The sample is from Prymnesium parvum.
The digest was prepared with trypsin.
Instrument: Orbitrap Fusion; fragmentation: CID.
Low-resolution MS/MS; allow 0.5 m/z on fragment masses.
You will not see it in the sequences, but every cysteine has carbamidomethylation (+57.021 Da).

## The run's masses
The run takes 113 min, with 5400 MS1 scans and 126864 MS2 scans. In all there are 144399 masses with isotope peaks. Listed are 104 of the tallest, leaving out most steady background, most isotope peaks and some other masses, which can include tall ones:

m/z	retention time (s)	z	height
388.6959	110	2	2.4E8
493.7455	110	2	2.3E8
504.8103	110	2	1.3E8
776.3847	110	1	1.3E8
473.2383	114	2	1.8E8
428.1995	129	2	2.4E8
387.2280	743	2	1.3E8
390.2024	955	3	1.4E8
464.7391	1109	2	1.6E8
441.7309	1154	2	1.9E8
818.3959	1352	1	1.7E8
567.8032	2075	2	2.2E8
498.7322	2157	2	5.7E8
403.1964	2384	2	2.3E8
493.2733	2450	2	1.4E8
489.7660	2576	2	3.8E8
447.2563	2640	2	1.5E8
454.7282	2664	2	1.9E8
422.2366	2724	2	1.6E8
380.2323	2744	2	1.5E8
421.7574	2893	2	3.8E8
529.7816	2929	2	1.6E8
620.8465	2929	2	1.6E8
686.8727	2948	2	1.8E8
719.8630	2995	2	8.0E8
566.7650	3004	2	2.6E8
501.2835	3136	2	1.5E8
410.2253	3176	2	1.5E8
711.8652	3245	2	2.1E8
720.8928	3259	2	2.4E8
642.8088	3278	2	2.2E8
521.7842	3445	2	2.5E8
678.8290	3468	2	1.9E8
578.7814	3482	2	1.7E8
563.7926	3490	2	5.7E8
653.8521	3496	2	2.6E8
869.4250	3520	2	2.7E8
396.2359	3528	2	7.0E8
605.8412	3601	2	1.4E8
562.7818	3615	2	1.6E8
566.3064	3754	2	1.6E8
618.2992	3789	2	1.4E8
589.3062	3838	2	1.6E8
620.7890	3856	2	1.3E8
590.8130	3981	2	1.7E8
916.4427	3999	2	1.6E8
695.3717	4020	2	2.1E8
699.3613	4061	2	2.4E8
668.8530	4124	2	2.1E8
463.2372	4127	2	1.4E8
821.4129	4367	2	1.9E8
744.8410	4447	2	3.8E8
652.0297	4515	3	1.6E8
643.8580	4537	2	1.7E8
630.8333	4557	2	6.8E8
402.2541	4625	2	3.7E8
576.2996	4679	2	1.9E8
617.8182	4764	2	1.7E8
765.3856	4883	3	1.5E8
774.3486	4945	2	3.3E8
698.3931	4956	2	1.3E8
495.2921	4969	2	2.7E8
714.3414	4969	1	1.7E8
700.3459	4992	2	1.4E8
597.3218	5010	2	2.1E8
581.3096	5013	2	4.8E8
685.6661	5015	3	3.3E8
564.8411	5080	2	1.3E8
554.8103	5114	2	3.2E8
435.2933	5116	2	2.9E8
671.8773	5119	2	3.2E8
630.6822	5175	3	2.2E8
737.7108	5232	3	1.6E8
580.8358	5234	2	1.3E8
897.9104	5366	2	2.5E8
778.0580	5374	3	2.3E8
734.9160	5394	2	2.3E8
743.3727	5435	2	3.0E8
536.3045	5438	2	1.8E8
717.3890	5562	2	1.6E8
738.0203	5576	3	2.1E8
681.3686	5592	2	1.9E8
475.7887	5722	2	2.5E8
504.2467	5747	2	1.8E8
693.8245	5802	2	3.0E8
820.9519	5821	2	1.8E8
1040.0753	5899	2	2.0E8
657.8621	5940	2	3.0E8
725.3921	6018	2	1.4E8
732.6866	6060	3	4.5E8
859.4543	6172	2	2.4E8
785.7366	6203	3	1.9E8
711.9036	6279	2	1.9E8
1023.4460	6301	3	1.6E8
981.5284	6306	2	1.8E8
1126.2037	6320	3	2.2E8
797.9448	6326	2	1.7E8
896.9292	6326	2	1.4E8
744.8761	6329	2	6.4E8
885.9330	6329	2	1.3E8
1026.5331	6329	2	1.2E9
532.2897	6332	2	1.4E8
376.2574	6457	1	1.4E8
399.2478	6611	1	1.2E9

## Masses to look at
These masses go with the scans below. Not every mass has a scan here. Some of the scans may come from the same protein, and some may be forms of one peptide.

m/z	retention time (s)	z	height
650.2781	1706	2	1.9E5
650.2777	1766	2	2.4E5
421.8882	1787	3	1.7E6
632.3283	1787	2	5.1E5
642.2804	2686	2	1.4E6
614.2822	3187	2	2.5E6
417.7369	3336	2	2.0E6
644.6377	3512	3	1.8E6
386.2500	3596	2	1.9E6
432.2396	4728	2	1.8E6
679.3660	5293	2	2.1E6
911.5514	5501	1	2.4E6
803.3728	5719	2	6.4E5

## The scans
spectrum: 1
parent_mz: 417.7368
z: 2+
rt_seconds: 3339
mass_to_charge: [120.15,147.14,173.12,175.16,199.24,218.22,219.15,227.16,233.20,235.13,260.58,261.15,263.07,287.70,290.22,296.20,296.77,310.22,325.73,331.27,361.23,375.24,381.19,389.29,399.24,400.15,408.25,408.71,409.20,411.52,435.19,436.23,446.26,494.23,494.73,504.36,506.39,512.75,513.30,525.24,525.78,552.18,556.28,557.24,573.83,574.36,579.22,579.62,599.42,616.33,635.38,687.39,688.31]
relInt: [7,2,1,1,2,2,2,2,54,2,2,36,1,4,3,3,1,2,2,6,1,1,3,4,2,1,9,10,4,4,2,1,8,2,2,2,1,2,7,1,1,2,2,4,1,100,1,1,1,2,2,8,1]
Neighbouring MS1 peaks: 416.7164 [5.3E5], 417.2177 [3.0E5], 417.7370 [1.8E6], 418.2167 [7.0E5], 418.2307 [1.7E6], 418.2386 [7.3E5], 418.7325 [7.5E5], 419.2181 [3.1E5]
Best candidate: FLQDLAK
Estimated confidence: confident, 99%
Matched peaks: 147.14 y1, 218.22 y2, 331.27 y3, 446.26 y4, 574.36 y5, 287.70 y5^2+, 687.39 y6, 261.15 b2, 389.29 b3, 556.28 y5-H2O, 557.24 y5-NH3, 233.20 a2, 408.71 precursor-H2O^2+

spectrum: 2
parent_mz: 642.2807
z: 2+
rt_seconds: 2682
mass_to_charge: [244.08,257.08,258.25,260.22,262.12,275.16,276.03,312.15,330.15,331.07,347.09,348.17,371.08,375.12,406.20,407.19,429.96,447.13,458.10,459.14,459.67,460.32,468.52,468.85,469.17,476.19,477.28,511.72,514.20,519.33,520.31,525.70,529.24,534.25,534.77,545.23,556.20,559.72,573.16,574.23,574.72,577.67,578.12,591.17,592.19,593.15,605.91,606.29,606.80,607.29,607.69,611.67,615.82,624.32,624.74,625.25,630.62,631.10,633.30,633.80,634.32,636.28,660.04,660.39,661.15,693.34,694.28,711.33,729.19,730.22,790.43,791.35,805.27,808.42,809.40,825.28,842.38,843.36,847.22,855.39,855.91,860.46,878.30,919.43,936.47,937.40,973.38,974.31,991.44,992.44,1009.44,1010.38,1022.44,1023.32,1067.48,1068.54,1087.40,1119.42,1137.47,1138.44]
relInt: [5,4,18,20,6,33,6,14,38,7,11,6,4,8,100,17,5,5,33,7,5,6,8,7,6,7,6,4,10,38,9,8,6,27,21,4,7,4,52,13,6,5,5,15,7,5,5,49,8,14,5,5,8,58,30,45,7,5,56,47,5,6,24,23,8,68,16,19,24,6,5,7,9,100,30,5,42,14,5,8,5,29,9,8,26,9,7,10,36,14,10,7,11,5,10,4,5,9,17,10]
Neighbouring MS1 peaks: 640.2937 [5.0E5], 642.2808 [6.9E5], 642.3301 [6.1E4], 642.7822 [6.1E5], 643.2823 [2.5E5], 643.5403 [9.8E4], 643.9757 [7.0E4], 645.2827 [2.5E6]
Best candidate: ESMQDSSLMQK
Estimated confidence: confident, 99%
Matched peaks: 275.16 y2, 406.20 y3, 519.33 y4, 606.29 y5, 693.34 y6, 347.09 y6^2+, 808.42 y7, 936.47 y8, 468.85 y8^2+, 1067.48 y9, 534.25 y9^2+, 476.19 b4, 591.17 b5, 878.30 b8, 1009.44 b9, 1137.47 b10, 257.08 y2-H2O, 790.43 y7-H2O, 791.35 y7-NH3, 919.43 y8-NH3, 330.15 b3-H2O, 458.10 b4-H2O, 573.16 b5-H2O, 991.44 b9-H2O, 1119.42 b10-H2O, 633.30 precursor-H2O^2+, 407.19 y3 iso1, 520.31 y4 iso1, 574.23 b5-H2O iso1, 592.19 b5 iso1, 694.28 y6 iso1, 809.40 y7 iso1, 937.40 y8 iso1, 992.44 b9-H2O iso1, 1010.38 b9 iso1, 1068.54 y9 iso1, 1138.44 b10 iso1

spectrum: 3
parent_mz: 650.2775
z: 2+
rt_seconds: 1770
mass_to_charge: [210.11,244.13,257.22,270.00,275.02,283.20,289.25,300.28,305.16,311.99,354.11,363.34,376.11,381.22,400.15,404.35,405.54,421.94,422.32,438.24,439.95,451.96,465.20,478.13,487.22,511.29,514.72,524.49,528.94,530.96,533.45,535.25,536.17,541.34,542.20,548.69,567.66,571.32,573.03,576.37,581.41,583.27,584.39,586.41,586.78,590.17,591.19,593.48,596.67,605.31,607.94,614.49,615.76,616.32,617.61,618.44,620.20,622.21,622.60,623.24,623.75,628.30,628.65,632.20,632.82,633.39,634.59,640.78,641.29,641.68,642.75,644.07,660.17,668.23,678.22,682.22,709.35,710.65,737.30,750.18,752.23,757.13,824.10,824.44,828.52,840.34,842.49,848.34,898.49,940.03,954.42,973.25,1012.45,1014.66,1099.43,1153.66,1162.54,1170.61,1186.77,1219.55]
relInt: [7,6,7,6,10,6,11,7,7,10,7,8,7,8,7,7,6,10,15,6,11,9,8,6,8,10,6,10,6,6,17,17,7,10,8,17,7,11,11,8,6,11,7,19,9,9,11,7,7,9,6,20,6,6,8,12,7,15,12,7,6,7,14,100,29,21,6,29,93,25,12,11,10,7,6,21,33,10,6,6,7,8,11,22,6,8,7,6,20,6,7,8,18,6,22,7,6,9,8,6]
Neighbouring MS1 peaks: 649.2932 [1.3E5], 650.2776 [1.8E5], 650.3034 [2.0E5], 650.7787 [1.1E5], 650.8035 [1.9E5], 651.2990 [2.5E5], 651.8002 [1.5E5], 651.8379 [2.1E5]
Compared with scan 2, the neutral mass is about 15.99 Da heavier. The peaks in common include scan 2's b5 and y2. Shifted by that mass: scan 2's y3 to 422.32, y4 to 535.25, y5 to 622.21, y6 to 709.35, y7 to 824.44.
Best candidate: ESMQDSSLM(ox)QK
Estimated confidence: confident, 99%
Matched peaks: 275.02 y2, 422.32 y3, 535.25 y4, 622.21 y5, 311.99 y5^2+, 709.35 y6, 824.44 y7, 1170.61 y10, 591.19 b5, 678.22 b6, 257.22 y2-H2O, 605.31 y5-NH3, 660.17 b6-H2O, 737.30 a7, 641.29 precursor-H2O^2+, 536.17 y4 iso1

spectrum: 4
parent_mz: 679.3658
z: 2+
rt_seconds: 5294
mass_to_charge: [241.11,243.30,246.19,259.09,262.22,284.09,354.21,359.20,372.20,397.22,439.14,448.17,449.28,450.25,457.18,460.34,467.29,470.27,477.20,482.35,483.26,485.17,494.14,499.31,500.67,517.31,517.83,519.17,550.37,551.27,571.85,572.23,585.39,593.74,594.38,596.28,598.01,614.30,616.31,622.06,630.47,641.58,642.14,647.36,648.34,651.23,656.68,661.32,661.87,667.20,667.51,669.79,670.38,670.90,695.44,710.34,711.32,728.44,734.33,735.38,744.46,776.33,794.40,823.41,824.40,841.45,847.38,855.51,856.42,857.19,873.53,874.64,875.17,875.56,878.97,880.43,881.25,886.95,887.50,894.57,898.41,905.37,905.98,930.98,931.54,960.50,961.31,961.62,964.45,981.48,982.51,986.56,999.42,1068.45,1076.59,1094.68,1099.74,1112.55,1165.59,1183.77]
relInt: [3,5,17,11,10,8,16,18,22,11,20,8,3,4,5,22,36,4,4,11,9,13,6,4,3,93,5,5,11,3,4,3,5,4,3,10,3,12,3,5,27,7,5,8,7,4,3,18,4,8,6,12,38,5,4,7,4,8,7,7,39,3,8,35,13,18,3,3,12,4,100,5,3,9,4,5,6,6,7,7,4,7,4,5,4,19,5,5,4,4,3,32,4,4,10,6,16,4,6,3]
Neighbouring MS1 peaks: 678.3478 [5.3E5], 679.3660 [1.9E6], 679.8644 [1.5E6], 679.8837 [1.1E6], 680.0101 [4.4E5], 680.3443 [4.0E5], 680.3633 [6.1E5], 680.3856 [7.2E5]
Best candidate: EELIENLGTIAR
Estimated confidence: confident, 99%
Matched peaks: 246.19 y2, 359.20 y3, 460.34 y4, 517.31 y5, 630.47 y6, 744.46 y7, 873.53 y8, 986.56 y9, 1099.74 y10, 550.37 y10^2+, 259.09 b2, 372.20 b3, 485.17 b4, 614.30 b5, 728.44 b6, 841.45 b7, 898.41 b8, 999.42 b9, 1112.55 b10, 1183.77 b11, 499.31 y5-H2O, 855.51 y8-H2O, 856.42 y8-NH3, 241.11 b2-H2O, 354.21 b3-H2O, 467.29 b4-H2O, 596.28 b5-H2O, 710.34 b6-H2O, 823.41 b7-H2O, 880.43 b8-H2O, 981.48 b9-H2O, 1094.68 b10-H2O, 1165.59 b11-H2O, 670.38 precursor-H2O^2+, 874.64 y8 iso1

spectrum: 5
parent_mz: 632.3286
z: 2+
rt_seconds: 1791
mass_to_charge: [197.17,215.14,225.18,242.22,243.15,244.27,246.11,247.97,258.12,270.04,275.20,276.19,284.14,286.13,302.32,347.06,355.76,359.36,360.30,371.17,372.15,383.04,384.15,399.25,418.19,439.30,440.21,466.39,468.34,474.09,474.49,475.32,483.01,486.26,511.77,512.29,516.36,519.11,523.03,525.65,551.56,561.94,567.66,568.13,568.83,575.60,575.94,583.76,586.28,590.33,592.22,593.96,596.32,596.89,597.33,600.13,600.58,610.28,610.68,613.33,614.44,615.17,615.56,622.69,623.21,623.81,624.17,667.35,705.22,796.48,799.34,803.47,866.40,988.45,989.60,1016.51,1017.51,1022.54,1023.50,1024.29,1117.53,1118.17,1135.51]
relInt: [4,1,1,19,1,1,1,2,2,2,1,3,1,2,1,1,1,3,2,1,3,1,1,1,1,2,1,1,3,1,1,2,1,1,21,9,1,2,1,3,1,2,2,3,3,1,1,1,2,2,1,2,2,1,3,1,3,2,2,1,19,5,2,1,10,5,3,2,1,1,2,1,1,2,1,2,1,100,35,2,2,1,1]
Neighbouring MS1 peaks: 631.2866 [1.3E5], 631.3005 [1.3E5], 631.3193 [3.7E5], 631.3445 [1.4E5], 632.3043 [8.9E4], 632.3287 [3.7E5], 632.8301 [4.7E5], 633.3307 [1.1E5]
Best candidate: LKPEESNFATK
Estimated confidence: confident, 99%
Matched peaks: 1022.54 y9, 511.77 y9^2+, 242.22 b2, 468.34 b4, 597.33 b5, 1016.51 b9, 623.21 precursor-H2O^2+, 1017.51 b9 iso1, 1023.50 y9 iso1

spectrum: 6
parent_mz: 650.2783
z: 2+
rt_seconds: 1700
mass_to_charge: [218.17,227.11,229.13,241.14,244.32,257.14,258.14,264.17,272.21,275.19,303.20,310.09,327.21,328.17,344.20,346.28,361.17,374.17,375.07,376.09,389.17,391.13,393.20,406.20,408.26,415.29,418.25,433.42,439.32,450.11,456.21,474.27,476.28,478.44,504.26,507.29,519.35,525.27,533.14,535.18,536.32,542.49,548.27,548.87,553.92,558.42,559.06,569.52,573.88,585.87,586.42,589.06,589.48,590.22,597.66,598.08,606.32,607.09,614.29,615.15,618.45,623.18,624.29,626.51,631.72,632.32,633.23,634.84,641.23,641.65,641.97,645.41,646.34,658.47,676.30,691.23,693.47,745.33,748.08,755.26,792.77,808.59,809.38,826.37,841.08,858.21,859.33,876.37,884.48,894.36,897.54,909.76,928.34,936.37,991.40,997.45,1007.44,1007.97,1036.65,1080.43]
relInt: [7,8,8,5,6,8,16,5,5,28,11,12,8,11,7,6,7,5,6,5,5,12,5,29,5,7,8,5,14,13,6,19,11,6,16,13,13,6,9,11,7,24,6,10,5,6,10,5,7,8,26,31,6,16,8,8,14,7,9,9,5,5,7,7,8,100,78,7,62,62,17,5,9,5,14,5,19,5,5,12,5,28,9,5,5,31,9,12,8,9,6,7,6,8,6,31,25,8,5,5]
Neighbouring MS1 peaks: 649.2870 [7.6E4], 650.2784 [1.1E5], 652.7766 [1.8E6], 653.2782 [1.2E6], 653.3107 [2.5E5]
Compared with scan 2, this peptide measures about 16.00 Da heavier. The peaks in common include scan 2's y2, y3, y4, y5 and y6. Shifted by that mass, divided by the ion's charge: scan 2's b8 to 894.36, y9^2+ to 542.49.
Best candidate: ESM(ox)QDSSLMQK
Estimated confidence: confident, 99%
Matched peaks: 275.19 y2, 406.20 y3, 519.35 y4, 606.32 y5, 693.47 y6, 542.49 y9^2+, 585.87 y10^2+, 894.36 b8, 258.14 y2-NH3, 474.27 b4-H2O, 676.30 b6-H2O, 876.37 b8-H2O, 1007.44 b9-H2O, 997.45 a9, 641.23 precursor-H2O^2+

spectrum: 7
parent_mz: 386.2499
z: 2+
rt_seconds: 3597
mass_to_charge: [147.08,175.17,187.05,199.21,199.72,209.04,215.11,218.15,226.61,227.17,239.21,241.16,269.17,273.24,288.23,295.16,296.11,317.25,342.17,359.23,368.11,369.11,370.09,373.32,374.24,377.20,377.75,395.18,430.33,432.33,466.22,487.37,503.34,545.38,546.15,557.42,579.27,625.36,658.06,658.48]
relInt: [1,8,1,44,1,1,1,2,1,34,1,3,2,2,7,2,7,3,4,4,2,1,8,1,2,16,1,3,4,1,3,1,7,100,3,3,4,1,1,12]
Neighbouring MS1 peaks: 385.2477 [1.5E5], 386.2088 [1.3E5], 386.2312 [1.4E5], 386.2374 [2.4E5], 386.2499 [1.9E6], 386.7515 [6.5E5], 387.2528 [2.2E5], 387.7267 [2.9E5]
Best candidate: LLDIVAK
Estimated confidence: probable, 85%
Lower-ranked matches: LLDAVLK (unlikely, 15%)
Matched peaks, taking the likeliest candidate: 317.25 y3, 430.33 y4, 545.38 y5, 273.24 y5^2+, 658.48 y6, 227.17 b2, 342.17 b3, 199.21 a2, 377.20 precursor-H2O^2+

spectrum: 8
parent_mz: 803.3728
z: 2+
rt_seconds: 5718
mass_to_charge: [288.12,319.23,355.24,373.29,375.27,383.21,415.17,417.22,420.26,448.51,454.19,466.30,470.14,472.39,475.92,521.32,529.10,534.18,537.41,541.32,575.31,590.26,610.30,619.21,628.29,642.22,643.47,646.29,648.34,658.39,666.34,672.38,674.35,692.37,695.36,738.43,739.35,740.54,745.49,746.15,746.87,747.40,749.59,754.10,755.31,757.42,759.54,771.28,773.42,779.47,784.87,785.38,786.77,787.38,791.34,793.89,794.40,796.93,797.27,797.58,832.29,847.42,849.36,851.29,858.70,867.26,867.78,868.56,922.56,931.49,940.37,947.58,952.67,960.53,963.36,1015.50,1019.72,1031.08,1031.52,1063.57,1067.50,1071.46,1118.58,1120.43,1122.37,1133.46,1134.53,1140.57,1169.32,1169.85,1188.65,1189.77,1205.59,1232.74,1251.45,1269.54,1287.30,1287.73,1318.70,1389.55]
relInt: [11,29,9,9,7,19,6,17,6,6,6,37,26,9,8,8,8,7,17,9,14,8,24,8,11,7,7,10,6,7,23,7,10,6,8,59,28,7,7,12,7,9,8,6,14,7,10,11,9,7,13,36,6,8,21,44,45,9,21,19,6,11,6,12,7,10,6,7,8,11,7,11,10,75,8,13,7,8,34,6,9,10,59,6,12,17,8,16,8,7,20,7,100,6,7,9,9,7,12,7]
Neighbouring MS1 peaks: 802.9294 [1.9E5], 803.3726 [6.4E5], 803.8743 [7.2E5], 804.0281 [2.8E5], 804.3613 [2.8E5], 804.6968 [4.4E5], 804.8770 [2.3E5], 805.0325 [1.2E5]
Best candidate: ESALSSAYMEAFTAK
Estimated confidence: confident, 99%
Matched peaks: 319.23 y3, 466.30 y4, 537.41 y5, 666.34 y6, 960.53 y8, 1031.52 y9, 1118.58 y10, 1205.59 y11, 1318.70 y12, 695.36 y13^2+, 288.12 b3, 575.31 b6, 646.29 b7, 940.37 b9, 1140.57 b11, 1287.73 b12, 648.34 y6-H2O, 779.47 y7-H2O, 383.21 b4-H2O, 628.29 b7-H2O, 791.34 b8-H2O, 1269.54 b12-H2O, 373.29 a4, 794.40 precursor-H2O^2+

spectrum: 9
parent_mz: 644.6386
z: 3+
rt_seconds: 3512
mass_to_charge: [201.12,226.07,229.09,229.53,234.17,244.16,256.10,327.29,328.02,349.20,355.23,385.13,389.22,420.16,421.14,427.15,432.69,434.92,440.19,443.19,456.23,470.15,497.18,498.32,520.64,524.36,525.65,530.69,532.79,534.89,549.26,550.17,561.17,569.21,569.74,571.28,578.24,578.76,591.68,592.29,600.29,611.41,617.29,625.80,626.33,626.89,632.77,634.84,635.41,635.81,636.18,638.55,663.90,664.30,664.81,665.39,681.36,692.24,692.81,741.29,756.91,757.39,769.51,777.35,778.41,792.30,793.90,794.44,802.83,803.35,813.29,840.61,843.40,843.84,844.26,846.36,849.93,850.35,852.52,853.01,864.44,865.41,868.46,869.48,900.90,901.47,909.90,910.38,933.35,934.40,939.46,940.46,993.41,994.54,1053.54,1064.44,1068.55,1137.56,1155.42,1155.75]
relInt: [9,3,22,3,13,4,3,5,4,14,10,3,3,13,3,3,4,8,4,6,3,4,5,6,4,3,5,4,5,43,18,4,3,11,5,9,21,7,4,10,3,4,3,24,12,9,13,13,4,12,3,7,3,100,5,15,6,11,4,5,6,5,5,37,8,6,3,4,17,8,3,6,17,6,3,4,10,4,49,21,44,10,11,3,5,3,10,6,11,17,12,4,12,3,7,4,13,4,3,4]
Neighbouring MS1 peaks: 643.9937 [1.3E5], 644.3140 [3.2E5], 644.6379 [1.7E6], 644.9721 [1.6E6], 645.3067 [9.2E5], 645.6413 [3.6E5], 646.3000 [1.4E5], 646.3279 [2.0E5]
Best candidate: LDVDKPAEAESLDEADSK
Estimated confidence: confident, 99%
Matched peaks: 234.17 y2, 349.20 y3, 420.16 y4, 549.26 y5, 664.30 y6, 777.35 y7, 864.44 y8, 993.41 y9, 1064.44 y10, 532.79 y10^2+, 632.77 y12^2+, 681.36 y13^2+, 802.83 y15^2+, 852.52 y16^2+, 909.90 y17^2+, 229.09 b2, 443.19 b4, 571.28 b5, 868.46 b8, 939.46 b9, 1068.55 b10, 534.89 b10^2+, 578.24 b11^2+, 634.84 b12^2+, 692.24 b13^2+, 756.91 b14^2+, 849.93 b16^2+, 846.36 y8-H2O, 843.40 y16-H2O^2+, 1137.56 b11-H2O, 625.80 b12-H2O^2+, 201.12 a2, 421.14 y4 iso1, 550.17 y5 iso1, 778.41 y7 iso1, 865.41 y8 iso1, 869.48 b8 iso1, 940.46 b9 iso1, 994.54 y9 iso1

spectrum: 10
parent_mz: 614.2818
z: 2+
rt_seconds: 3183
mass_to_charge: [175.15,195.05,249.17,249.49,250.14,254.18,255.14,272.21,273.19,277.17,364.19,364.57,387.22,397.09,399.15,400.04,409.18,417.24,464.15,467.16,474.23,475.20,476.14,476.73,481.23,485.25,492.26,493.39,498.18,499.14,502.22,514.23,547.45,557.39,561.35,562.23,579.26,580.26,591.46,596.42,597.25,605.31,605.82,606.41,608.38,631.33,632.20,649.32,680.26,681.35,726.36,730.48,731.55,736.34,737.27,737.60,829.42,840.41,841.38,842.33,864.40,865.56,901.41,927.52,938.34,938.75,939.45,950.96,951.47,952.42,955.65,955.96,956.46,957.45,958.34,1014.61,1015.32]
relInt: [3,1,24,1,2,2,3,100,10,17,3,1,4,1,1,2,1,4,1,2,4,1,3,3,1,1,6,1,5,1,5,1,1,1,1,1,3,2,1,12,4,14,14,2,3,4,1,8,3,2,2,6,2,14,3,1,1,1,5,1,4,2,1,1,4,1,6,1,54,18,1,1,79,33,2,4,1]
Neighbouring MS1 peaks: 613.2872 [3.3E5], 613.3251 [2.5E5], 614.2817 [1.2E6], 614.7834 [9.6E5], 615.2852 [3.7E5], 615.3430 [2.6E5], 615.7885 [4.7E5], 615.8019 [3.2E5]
Best candidate: YISQSFDDPR
Estimated confidence: confident, 99%
Matched peaks: 175.15 y1, 272.21 y2, 387.22 y3, 502.22 y4, 649.32 y5, 736.34 y6, 864.40 y7, 951.47 y8, 476.14 y8^2+, 277.17 b2, 364.19 b3, 492.26 b4, 579.26 b5, 726.36 b6, 841.38 b7, 956.46 b8, 255.14 y2-NH3, 631.33 y5-H2O, 474.23 b4-H2O, 938.34 b8-H2O, 939.45 b8-NH3, 249.17 a2, 605.31 precursor-H2O^2+, 493.39 b4 iso1, 580.26 b5 iso1, 632.20 y5-H2O iso1, 737.27 y6 iso1, 842.33 b7 iso1, 865.56 y7 iso1, 952.42 y8 iso1, 957.45 b8 iso1

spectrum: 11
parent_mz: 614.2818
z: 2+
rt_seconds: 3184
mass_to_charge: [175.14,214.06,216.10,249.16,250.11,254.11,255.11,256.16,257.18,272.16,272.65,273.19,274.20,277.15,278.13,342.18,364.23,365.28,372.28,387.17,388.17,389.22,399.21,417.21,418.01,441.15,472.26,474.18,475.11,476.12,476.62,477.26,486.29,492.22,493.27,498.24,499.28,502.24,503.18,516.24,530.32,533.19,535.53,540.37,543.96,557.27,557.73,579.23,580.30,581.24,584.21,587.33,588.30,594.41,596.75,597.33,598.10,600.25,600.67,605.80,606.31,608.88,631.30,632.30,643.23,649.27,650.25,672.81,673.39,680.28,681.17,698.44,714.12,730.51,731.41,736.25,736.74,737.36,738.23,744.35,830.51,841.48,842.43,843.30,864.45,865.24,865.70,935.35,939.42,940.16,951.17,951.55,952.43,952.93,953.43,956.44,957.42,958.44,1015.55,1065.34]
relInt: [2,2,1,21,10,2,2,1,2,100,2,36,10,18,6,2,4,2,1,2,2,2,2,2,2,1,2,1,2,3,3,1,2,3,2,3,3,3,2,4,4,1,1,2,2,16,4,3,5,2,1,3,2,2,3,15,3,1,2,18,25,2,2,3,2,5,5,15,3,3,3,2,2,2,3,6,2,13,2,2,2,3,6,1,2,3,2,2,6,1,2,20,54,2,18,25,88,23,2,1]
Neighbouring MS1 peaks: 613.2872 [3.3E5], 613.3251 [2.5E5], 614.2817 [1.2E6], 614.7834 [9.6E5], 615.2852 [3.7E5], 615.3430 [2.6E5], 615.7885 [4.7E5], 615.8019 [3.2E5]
Same precursor as scan 10 and at about the same time. Shared peaks include that scan's b7, b8, y2, y3, y4, y5, y6 and y8.
Best candidate: YISQSFDDPR
Estimated confidence: confident, 99%
Matched peaks: 272.16 y2, 387.17 y3, 502.24 y4, 649.27 y5, 736.25 y6, 951.55 y8, 277.15 b2, 364.23 b3, 492.22 b4, 579.23 b5, 841.48 b7, 956.44 b8, 254.11 y2-H2O, 632.30 y5-NH3, 939.42 b8-NH3, 249.16 a2

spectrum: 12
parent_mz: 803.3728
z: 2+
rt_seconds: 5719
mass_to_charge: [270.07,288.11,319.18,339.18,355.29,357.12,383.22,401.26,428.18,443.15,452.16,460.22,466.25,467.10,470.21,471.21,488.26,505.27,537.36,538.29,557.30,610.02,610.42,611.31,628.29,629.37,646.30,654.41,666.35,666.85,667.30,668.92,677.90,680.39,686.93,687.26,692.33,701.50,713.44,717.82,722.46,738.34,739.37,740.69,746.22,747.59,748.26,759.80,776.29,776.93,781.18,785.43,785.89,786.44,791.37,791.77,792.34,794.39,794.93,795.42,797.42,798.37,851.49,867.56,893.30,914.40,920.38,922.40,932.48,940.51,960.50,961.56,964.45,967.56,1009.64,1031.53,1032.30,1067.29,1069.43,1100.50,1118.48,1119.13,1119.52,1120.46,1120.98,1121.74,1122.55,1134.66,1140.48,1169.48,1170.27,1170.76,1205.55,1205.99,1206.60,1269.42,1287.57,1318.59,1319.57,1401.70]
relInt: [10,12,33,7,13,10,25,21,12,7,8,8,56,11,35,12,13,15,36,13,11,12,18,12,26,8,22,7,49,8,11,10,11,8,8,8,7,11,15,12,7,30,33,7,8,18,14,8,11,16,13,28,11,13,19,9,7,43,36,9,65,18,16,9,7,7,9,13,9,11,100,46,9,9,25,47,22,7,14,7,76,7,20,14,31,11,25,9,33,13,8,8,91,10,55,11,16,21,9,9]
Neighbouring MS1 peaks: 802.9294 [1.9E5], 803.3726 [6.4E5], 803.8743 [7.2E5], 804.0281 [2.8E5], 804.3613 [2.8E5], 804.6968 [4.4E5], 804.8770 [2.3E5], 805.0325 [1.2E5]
The same precursor as scan 8 and at about the same time. Shared peaks include scan 8's y4, y5, y6, y8, y9, y10, y11 and y12.
Best candidate: ESALSSAYMEAFTAK
Estimated confidence: confident, 99%
Matched peaks: 319.18 y3, 466.25 y4, 537.36 y5, 666.35 y6, 797.42 y7, 960.50 y8, 1031.53 y9, 1118.48 y10, 1205.55 y11, 1318.59 y12, 288.11 b3, 401.26 b4, 488.26 b5, 646.30 b7, 940.51 b9, 1069.43 b10, 1140.48 b11, 1287.57 b12, 1100.50 y10-H2O, 270.07 b3-H2O, 383.22 b4-H2O, 470.21 b5-H2O, 557.30 b6-H2O, 628.29 b7-H2O, 791.37 b8-H2O, 922.40 b9-H2O, 1122.55 b11-H2O, 460.22 a5, 794.39 precursor-H2O^2+, 467.10 y4 iso1, 471.21 b5-H2O iso1, 538.29 y5 iso1, 629.37 b7-H2O iso1, 798.37 y7 iso1, 961.56 y8 iso1, 1319.57 y12 iso1

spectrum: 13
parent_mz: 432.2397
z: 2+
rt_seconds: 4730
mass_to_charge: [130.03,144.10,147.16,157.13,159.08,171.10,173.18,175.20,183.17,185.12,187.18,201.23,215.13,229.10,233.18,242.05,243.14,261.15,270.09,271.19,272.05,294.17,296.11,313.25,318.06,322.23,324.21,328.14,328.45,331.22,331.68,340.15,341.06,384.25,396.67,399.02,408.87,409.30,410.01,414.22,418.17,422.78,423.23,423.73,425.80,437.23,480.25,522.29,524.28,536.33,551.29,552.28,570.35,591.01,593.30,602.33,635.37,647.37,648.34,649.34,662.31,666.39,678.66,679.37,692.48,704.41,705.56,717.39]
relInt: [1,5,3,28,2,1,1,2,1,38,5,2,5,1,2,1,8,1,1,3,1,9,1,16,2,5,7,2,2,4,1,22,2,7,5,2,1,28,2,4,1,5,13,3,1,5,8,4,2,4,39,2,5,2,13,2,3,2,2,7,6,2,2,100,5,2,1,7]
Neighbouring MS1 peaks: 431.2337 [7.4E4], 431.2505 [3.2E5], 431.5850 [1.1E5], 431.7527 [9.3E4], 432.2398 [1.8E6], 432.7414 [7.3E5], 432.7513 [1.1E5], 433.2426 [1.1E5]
Best candidate: ALQAWFK
Estimated confidence: confident, 99%
Matched peaks: 147.16 y1, 294.17 y2, 480.25 y3, 551.29 y4, 679.37 y5, 340.15 y5^2+, 185.12 b2, 313.25 b3, 384.25 b4, 570.35 b5, 717.39 b6, 662.31 y5-NH3, 157.13 a2, 423.23 precursor-H2O^2+

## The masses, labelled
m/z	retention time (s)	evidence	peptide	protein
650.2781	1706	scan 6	ESM(ox)QDSSLMQK	Histidine kinase/HSP90-like ATPase domain-containing protein (A0AB34K0Z7)
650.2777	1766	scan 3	ESMQDSSLM(ox)QK	Histidine kinase/HSP90-like ATPase domain-containing protein (A0AB34K0Z7)
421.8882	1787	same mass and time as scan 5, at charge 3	LKPEESNFATK	Histidine kinase/HSP90-like ATPase domain-containing protein (A0AB34K0Z7)
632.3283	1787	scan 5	LKPEESNFATK	Histidine kinase/HSP90-like ATPase domain-containing protein (A0AB34K0Z7)
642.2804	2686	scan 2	ESMQDSSLMQK	Histidine kinase/HSP90-like ATPase domain-containing protein (A0AB34K0Z7)
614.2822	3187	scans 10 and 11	YISQSFDDPR	Histidine kinase/HSP90-like ATPase domain-containing protein (A0AB34K0Z7)
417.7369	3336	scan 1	FLQDLAK	Histidine kinase/HSP90-like ATPase domain-containing protein (A0AB34K0Z7)
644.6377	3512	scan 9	LDVDKPAEAESLDEADSK	Histidine kinase/HSP90-like ATPase domain-containing protein (A0AB34K0Z7)
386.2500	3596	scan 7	LLDIVAK	Histidine kinase/HSP90-like ATPase domain-containing protein (A0AB34K0Z7)
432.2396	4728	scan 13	ALQAWFK	Histidine kinase/HSP90-like ATPase domain-containing protein (A0AB34K0Z7)
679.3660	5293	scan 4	EELIENLGTIAR	Histidine kinase/HSP90-like ATPase domain-containing protein (A0AB34K0Z7)
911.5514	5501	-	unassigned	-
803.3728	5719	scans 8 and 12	ESALSSAYMEAFTAK	Histidine kinase/HSP90-like ATPase domain-containing protein (A0AB34K0Z7)

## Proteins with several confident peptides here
- Scans 1, 2, 3, 4, 5, 6, 7, 8, 9, 10, 11, 12 and 13: 9 peptides of Histidine kinase/HSP90-like ATPase domain-containing protein (AB1Y20_009262, A0AB34K0Z7). These scans cover residues 70-76, 142-153, 235-245, 295-304, 380-390, 402-408, 482-496 and 531-555 of its 672 residues.